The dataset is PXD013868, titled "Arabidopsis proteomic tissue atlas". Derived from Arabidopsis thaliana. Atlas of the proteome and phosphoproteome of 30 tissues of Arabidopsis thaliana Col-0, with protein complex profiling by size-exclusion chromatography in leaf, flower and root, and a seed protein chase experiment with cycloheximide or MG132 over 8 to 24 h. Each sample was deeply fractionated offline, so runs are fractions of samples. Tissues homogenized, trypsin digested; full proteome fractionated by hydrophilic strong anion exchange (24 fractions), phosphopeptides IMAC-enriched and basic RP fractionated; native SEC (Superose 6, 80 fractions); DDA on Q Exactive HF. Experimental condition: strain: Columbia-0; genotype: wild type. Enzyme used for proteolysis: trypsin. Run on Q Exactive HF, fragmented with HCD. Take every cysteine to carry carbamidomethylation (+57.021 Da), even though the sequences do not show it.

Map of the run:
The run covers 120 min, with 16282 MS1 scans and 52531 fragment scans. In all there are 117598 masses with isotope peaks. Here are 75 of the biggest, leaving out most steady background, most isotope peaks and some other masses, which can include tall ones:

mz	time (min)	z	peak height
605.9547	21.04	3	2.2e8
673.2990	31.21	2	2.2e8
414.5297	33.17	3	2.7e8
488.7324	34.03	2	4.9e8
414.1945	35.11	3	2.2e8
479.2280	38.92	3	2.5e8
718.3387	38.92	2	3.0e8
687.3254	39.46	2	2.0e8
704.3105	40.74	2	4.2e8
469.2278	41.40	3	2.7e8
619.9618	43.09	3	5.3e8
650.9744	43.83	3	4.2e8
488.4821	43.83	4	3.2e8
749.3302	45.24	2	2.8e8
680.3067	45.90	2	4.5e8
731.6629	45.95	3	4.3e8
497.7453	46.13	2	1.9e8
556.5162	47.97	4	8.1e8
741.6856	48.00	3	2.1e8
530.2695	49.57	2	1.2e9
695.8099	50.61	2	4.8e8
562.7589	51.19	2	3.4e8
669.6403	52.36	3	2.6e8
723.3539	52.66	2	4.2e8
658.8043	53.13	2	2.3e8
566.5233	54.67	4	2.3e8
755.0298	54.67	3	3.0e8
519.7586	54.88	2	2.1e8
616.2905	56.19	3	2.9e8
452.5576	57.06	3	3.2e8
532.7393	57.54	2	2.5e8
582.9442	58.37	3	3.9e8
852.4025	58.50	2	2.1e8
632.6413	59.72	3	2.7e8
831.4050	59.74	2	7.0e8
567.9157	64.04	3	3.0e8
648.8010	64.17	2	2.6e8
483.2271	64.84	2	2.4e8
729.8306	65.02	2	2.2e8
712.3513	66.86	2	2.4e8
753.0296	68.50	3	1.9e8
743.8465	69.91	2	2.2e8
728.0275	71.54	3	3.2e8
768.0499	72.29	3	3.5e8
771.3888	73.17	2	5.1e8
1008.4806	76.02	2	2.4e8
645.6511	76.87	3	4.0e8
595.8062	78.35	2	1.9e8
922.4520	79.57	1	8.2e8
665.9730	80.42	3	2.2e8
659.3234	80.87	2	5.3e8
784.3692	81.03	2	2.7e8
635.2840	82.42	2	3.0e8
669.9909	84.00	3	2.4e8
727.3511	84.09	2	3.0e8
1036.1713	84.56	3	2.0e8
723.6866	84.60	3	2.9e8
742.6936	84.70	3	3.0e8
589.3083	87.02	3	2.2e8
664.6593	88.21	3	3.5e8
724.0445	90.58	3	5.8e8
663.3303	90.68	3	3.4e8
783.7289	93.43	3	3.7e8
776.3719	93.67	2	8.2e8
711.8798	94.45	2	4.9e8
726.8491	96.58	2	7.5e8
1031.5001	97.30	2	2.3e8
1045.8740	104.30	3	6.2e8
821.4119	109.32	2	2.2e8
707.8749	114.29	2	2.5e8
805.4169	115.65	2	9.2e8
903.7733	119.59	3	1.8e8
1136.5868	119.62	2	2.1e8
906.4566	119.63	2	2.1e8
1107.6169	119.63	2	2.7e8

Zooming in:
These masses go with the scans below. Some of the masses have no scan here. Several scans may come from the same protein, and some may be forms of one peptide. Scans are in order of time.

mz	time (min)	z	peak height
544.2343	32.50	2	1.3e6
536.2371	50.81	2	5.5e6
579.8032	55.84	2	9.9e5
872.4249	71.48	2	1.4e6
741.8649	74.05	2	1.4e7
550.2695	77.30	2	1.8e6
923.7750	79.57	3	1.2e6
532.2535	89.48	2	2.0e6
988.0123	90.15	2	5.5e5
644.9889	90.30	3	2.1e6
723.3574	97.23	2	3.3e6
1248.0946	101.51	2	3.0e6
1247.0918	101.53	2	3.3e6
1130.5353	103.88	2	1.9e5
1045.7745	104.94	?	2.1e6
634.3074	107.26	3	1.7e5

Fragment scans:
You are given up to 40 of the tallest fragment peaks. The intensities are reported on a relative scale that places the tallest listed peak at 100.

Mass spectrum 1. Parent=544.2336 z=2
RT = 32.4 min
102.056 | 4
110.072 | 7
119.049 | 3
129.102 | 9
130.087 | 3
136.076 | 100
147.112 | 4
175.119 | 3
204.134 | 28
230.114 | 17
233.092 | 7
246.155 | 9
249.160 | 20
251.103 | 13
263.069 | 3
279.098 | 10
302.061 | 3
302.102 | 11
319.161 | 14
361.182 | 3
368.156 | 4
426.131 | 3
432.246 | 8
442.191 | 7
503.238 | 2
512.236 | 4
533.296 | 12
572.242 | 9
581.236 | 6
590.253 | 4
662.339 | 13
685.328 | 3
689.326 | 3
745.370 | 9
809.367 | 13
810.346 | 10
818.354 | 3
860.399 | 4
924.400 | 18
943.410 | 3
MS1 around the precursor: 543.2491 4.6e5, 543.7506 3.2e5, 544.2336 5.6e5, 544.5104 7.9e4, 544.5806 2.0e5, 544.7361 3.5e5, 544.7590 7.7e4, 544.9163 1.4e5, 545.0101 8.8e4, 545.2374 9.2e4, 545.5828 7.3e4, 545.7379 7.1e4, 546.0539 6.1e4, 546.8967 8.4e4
Fragment annotation: Imm-E at 102.06; y1-H2O at 129.10; y1-NH3 at 130.09; Imm-Y at 136.08; y1 at 147.11; y2 at 204.13; a2 at 251.10; internal-DM[Oxidation] at 263.07; b2 at 279.10; y3 at 319.16; b3 at 426.13; y4 at 432.25; precursor-CH4SO²⁺ at 512.24; y5 at 533.30; y6 at 662.34; y7-CH4SO at 745.37; y7 at 809.37; y8-CH4SO at 860.40; y8 at 924.40
Interpretation: YDM[Oxidation]ETIDGK, 0.99

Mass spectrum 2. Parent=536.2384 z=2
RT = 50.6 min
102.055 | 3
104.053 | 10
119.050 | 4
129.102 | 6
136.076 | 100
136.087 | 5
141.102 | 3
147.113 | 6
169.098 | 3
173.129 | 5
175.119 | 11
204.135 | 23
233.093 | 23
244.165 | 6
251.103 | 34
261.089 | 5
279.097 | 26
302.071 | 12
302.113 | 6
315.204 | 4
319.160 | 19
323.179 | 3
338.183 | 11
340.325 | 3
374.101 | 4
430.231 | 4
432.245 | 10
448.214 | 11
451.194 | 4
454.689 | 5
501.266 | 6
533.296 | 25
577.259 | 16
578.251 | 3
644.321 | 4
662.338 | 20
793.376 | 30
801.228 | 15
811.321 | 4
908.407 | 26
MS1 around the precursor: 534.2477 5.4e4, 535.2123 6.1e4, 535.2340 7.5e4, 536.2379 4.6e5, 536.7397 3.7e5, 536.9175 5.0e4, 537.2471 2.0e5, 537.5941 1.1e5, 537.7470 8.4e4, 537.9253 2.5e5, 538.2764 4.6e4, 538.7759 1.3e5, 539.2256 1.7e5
Relative to scan 1, the neutral mass is about 15.99 Da lighter. Recurring here: that scan's b2, y1, y2, y3, y4, y5 and y6. Shifted by that mass: scan 1's y7 to 793.38, y8 to 908.41.
Fragment annotation: Imm-E at 102.06; Imm-M at 104.05; y1-H2O at 129.10; Imm-Y at 136.08; y1 at 147.11; y2 at 204.14; a2 at 251.10; b2-H2O at 261.09; b2 at 279.10; y3 at 319.16; y4 at 432.25; y5 at 533.30; y6-H2O at 644.32; y6 at 662.34; y7 at 793.38; y8 at 908.41
Interpretation: YDMETIDGK, 0.99

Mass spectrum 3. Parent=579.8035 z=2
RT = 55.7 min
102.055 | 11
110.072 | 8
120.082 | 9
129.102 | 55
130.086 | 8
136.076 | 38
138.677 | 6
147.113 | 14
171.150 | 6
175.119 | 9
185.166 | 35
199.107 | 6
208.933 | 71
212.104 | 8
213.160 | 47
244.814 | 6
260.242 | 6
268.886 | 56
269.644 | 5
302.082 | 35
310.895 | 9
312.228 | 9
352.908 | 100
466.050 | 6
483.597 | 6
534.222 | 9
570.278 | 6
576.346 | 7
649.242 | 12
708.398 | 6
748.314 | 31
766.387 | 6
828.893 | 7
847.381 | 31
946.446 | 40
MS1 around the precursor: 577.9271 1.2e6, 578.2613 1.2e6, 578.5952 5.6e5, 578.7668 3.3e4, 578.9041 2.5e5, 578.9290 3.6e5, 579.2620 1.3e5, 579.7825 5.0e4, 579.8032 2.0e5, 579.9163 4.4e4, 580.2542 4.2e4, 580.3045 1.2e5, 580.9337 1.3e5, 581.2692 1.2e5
Fragment annotation: Imm-E at 102.06; y1 at 175.12; a2 at 185.17; b2 at 213.16; b3 at 312.23; y4 at 534.22; y5 at 649.24; y6 at 748.31; y7 at 847.38; y8 at 946.45
Interpretation: LVVVVDDEDR, 0.99

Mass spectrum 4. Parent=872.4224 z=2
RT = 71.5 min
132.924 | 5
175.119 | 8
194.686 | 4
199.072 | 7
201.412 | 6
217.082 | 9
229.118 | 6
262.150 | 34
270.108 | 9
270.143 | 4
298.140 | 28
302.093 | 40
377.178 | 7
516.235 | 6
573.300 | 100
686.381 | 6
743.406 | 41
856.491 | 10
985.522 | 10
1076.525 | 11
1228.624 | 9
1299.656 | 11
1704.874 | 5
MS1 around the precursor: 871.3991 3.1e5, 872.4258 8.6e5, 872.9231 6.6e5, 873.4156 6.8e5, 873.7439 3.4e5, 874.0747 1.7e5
Fragment annotation: y1 at 175.12; b2-H2O at 199.07; b2 at 217.08; internal-VE at 229.12; y2 at 262.15; b3-H2O at 298.14; y3 at 377.18; b5 at 516.24; y5 at 573.30; y6 at 686.38; y7 at 743.41; y8 at 856.49; y9 at 985.52; y11 at 1228.62; y12 at 1299.66
Interpretation: DTVEANEELGLPVDSR, 0.99

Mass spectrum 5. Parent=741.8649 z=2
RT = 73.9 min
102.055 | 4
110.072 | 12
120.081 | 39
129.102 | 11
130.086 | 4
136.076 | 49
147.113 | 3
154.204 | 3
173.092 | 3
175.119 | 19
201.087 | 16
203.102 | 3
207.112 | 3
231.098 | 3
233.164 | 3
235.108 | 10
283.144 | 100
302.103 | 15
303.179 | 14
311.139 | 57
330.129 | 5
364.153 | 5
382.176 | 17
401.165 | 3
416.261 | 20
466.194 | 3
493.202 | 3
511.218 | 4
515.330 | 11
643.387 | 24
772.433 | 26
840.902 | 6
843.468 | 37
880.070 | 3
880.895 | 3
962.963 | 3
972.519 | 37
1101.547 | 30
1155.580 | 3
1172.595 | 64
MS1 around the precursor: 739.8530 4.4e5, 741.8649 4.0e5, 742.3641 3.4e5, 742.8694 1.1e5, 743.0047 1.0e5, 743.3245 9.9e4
Fragment annotation: Imm-E at 102.06; Imm-F at 120.08; Imm-Y at 136.08; internal-AE-CO at 173.09; y1 at 175.12; internal-AE at 201.09; internal-YA-CO at 207.11; internal-YA at 235.11; a2 at 283.14; y2 at 303.18; b2 at 311.14; internal-AEE at 330.13; internal-YAE at 364.15; b3 at 382.18; internal-AEEA at 401.17; y3 at 416.26; b4-H2O at 493.20; b4 at 511.22; y4 at 515.33; y5 at 643.39; y6 at 772.43; y7 at 843.47; y8 at 972.52; y9 at 1101.55; y10 at 1172.60
Interpretation: FYAEEAEQVLQR, 0.99

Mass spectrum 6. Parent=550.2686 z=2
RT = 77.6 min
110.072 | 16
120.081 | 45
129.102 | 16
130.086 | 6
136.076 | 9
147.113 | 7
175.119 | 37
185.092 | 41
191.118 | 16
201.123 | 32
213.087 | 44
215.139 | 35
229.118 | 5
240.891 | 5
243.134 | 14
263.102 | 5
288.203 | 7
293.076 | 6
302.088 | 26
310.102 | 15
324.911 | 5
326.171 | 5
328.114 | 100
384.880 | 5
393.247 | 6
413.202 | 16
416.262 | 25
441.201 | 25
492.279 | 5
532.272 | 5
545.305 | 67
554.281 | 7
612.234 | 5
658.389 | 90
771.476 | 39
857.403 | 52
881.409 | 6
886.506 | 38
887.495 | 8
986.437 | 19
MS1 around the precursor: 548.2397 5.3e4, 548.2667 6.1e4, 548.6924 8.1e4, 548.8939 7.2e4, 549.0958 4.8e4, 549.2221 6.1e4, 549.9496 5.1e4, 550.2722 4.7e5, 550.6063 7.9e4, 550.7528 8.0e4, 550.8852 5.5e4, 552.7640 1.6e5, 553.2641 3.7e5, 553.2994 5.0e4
Fragment annotation: Imm-F at 120.08; y1-H2O at 129.10; y1-NH3 at 130.09; y1 at 147.11; a2 at 215.14; b2 at 243.13; y3 at 393.25; y7 at 857.40; y8 at 986.44
Interpretation: IESFDDFVK, 0.98

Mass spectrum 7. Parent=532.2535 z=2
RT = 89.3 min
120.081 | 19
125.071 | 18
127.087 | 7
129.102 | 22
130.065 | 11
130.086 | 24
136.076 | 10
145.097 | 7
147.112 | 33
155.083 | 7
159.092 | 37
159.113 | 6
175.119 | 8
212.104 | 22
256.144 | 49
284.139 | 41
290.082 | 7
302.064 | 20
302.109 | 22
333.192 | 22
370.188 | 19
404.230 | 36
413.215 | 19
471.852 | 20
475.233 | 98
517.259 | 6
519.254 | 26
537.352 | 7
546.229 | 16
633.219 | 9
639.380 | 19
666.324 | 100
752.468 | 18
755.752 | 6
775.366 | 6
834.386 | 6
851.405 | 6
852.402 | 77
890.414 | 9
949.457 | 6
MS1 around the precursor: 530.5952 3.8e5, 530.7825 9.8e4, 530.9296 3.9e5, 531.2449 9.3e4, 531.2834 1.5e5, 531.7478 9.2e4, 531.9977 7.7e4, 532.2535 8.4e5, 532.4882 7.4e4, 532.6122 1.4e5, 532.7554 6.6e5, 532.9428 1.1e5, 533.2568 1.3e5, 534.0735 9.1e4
Fragment annotation: Imm-F at 120.08; internal-GP-CO at 127.09; y1-H2O at 129.10; y1-NH3 at 130.09; y1 at 147.11; internal-GP at 155.08; Imm-W at 159.09; b3 at 212.10; internal-PW-CO at 256.14; internal-PW at 284.14; y2 at 333.19; y3 at 404.23; y7²⁺ at 475.23; y4 at 519.25; y5 at 666.32; y6-H2O at 834.39; y6 at 852.40; y7 at 949.46
Interpretation: GGPWFDAWK, 0.99

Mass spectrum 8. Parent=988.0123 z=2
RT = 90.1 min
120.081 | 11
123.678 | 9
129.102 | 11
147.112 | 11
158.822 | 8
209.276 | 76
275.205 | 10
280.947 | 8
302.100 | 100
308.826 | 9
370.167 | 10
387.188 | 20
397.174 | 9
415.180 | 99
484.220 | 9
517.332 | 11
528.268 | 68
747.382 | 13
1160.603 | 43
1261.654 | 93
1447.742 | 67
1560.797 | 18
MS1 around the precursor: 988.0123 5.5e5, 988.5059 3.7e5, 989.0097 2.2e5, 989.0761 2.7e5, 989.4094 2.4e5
Fragment annotation: y1-H2O at 129.10; y1 at 147.11; y2 at 275.21; b3 at 302.10; a4 at 387.19; b4-H2O at 397.17; b4 at 415.18; y4 at 517.33; b5 at 528.27; y6 at 747.38; y10 at 1160.60; y11 at 1261.65; y12 at 1447.74; y13 at 1560.80
Interpretation: DADILWTSVQVDDELKK, 0.90

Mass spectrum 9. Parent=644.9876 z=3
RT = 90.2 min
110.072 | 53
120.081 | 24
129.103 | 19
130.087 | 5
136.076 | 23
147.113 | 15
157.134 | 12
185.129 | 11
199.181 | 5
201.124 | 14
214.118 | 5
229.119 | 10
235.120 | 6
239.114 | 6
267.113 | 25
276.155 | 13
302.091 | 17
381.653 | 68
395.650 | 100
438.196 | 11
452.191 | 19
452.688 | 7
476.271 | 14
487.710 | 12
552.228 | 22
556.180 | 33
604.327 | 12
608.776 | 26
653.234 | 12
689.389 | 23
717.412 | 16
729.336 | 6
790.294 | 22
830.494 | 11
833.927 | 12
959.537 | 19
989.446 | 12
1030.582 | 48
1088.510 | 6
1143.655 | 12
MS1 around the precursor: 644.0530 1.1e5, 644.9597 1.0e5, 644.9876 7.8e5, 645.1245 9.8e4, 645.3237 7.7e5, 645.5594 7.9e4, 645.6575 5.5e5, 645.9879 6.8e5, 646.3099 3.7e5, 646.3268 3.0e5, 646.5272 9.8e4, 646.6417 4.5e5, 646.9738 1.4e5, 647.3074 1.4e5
Fragment annotation: Imm-H at 110.07; y1-H2O at 129.10; y1-NH3 at 130.09; y1 at 147.11; internal-IA-CO at 157.13; internal-IA at 185.13; internal-SL at 201.12; internal-PH at 235.12; a2 at 239.11; y2 at 276.16; b6²⁺ at 395.65; b7²⁺ at 452.19; y4 at 476.27; b8²⁺ at 487.71; b9²⁺ at 552.23; b4 at 556.18; y5 at 604.33; b10²⁺ at 608.78; b5 at 653.23; y12²⁺ at 689.39; y6 at 717.41; b12²⁺ at 729.34; b6 at 790.29; y7 at 830.49; y14²⁺ at 833.93; y8 at 959.54; y9 at 1030.58; y10 at 1143.66
Interpretation: HECEPHIAELIQSLEK, 0.99

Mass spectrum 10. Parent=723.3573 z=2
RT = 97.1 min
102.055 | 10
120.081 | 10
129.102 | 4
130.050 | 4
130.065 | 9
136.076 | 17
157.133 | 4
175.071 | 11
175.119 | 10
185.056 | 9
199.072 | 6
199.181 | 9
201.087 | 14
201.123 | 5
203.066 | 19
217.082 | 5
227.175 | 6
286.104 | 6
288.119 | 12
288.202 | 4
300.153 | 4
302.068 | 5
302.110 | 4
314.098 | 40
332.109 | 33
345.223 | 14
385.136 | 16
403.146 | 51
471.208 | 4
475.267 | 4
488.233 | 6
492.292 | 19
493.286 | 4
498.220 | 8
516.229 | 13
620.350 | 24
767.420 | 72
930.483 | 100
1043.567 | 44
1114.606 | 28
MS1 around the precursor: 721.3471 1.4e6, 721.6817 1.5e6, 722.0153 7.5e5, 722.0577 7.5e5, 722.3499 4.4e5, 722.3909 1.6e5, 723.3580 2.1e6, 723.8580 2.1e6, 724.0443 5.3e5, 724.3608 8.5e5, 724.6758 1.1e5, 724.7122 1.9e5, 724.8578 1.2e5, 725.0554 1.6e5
Fragment annotation: Imm-E at 102.06; Imm-F at 120.08; Imm-Y at 136.08; a2 at 175.07; y1 at 175.12; b2-H2O at 185.06; internal-SE-H2O at 199.07; internal-EA at 201.09; b2 at 203.07; internal-SE at 217.08; internal-SEA at 288.12; y2 at 288.20; b3-H2O at 314.10; b3 at 332.11; y3 at 345.22; b4-H2O at 385.14; b4 at 403.15; y4-NH3 at 475.27; a5 at 488.23; y4 at 492.29; b5-H2O at 498.22; b5 at 516.23; y5 at 620.35; y6 at 767.42; y7 at 930.48; y8 at 1043.57; y9 at 1114.61
Interpretation: DSEALYFQFGIR, 0.99

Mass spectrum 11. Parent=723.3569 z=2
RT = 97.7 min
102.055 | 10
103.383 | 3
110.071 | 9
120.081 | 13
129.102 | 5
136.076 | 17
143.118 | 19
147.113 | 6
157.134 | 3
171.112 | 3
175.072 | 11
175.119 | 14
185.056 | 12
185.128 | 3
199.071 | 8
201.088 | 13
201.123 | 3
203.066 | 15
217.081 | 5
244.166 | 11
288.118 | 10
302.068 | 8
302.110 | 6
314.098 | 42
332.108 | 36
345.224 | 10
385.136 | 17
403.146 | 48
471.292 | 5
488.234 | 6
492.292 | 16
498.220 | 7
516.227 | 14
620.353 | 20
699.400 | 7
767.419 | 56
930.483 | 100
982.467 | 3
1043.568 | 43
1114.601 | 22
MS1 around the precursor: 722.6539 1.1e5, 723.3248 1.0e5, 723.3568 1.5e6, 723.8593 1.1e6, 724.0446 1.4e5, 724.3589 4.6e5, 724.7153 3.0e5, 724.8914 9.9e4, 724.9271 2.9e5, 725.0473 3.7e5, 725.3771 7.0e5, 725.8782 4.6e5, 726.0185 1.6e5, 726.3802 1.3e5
The same precursor as scan 10. Recurring here: scan 10's y1, y3, y4, y5, y6, y7, y8 and y9.
Fragment annotation: Imm-E at 102.06; Imm-F at 120.08; Imm-Y at 136.08; internal-GI-CO at 143.12; internal-AL-CO at 157.13; internal-GI at 171.11; a2 at 175.07; y1 at 175.12; b2-H2O at 185.06; internal-AL at 185.13; internal-SE-H2O at 199.07; internal-EA at 201.09; b2 at 203.07; internal-SE at 217.08; internal-SEA at 288.12; b3-H2O at 314.10; b3 at 332.11; y3 at 345.22; b4-H2O at 385.14; b4 at 403.15; a5 at 488.23; y4 at 492.29; b5-H2O at 498.22; b5 at 516.23; y5 at 620.35; y6 at 767.42; y7 at 930.48; y8 at 1043.57; y9 at 1114.60
Interpretation: DSEALYFQFGIR, 0.99

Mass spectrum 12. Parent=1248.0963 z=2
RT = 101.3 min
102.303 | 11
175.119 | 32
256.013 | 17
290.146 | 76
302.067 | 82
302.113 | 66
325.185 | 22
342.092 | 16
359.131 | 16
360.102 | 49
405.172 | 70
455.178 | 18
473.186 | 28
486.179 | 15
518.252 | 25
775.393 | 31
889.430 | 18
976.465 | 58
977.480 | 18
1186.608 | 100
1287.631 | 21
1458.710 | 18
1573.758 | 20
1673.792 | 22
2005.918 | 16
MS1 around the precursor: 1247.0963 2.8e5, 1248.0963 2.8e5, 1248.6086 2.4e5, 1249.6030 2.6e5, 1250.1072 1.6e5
Fragment annotation: y1 at 175.12; y2 at 290.15; b3-H2O at 342.09; b3 at 360.10; y3 at 405.17; b4-H2O at 455.18; b4 at 473.19; y4 at 518.25; y7 at 775.39; y8 at 889.43; y9 at 976.47; y11 at 1186.61; y12 at 1287.63; y14 at 1458.71; y16 at 1673.79
Interpretation: EDDLLSFTNGNTPLSNGSLIDDR isolated at M+2, 0.95

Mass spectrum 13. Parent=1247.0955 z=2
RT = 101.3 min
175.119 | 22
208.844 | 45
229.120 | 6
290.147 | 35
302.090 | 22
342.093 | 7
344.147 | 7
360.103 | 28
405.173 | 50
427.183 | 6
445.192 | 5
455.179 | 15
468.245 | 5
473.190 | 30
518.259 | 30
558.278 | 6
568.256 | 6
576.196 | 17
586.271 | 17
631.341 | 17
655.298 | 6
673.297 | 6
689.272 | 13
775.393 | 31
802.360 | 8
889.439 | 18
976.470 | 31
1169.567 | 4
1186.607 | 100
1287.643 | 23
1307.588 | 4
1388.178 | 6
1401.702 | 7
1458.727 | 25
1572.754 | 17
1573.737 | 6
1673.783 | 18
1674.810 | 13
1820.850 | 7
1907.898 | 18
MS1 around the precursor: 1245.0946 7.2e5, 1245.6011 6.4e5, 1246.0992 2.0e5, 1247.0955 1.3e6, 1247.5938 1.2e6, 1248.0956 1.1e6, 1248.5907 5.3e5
Fragment annotation: y1 at 175.12; internal-DL at 229.12; y2 at 290.15; b3-H2O at 342.09; internal-DDL at 344.15; b3 at 360.10; y3 at 405.17; a4 at 445.19; b4-H2O at 455.18; b4 at 473.19; y4 at 518.26; a5 at 558.28; b5-H2O at 568.26; b5 at 586.27; y5 at 631.34; b6-H2O at 655.30; b6 at 673.30; y7 at 775.39; b7-H2O at 802.36; y8 at 889.44; y9 at 976.47; y11-NH3 at 1169.57; y11 at 1186.61; y12 at 1287.64; b12 at 1307.59; y13 at 1401.70; y14 at 1458.73; y15 at 1572.75; y16 at 1673.78; y17 at 1820.85; y18 at 1907.90
Interpretation: EDDLLSFTNGNTPLSNGSLIDDR, 0.99

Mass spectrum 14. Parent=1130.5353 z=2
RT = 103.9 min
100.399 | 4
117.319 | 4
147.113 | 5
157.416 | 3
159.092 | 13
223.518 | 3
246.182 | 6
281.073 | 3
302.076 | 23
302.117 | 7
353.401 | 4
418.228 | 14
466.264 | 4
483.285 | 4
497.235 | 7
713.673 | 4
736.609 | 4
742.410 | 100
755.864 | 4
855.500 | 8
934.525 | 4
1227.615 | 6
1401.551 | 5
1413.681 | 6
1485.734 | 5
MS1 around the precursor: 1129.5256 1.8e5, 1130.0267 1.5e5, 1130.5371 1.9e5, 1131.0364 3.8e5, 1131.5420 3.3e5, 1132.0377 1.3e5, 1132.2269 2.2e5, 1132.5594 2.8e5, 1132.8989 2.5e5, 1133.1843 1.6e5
Fragment annotation: y1 at 147.11; Imm-W at 159.09; y2 at 246.18; y4 at 418.23; internal-PNIGD at 497.24; y7 at 742.41; y8 at 855.50; y11 at 1227.62; y13 at 1413.68
Interpretation: VSWSMANAGEEGWIPNIGDVK, 0.90

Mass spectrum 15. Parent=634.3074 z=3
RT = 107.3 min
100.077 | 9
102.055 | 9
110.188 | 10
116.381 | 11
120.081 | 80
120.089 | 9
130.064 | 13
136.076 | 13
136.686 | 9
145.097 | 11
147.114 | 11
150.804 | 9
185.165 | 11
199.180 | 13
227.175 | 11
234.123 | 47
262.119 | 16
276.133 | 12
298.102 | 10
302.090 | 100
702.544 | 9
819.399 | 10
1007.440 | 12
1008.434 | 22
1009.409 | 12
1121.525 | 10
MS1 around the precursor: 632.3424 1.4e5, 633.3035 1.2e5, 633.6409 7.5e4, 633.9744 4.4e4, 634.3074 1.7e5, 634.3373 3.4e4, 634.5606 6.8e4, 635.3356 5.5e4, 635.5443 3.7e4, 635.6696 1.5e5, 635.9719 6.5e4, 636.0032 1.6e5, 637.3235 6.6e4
Fragment annotation: nothing assigned
Interpretation: no reliable match

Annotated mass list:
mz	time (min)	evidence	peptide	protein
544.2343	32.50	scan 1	YDM[Oxidation]ETIDGK	Tubulin--tyrosine ligase-like protein 12 SET-like domain-containing protein (A0A5S9WV66)
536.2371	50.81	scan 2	YDMETIDGK	Tubulin--tyrosine ligase-like protein 12 SET-like domain-containing protein (A0A5S9WV66)
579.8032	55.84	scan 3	LVVVVDDEDR	RIBA1
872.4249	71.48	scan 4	DTVEANEELGLPVDSR	RIBA1
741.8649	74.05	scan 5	FYAEEAEQVLQR	At4g12100
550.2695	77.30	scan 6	IESFDDFVK	Tubulin--tyrosine ligase-like protein 12 SET-like domain-containing protein (A0A5S9WV66)
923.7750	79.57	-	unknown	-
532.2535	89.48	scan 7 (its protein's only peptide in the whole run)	GGPWFDAWK	CDI (rests on one peptide)
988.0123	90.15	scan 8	DADILWTSVQVDDELKK	Tubulin--tyrosine ligase-like protein 12 SET-like domain-containing protein (A0A5S9WV66)
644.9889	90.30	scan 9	HECEPHIAELIQSLEK	At4g12100
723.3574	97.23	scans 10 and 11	DSEALYFQFGIR	3'-5' exonuclease domain-containing protein / K homology domain-containing protein / KH domain-containing protein (A0A654EXC5)
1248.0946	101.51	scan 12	EDDLLSFTNGNTPLSNGSLIDDR isolated at M+2	RIBA1
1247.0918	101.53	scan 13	EDDLLSFTNGNTPLSNGSLIDDR	RIBA1
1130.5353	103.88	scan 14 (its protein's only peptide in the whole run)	VSWSMANAGEEGWIPNIGDVK	hypothetical protein (A0A7G2FLI8) (rests on one peptide)
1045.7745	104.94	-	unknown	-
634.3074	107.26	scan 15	unknown	-

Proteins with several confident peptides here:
- Scans 1, 2, 6 and 8: 3 peptides of Tubulin--tyrosine ligase-like protein 12 SET-like domain-containing protein (C24_LOCUS6686, A0A5S9WV66). These scans cover residues 4-12, 553-569 and 822-830 of its 857 residues.
- Scans 3, 4, 12 and 13: 3 peptides of Bifunctional riboflavin biosynthesis protein RIBA 1, chloroplastic (RIBA1, P47924). These scans cover residues 63-85, 143-152 and 444-459 of its 543 residues.
- Scans 5 and 9: 2 peptides of Cullin-like protein 5 (At4g12100, Q9SZ75). These scans cover residues 133-148 and 265-276 of its 434 residues.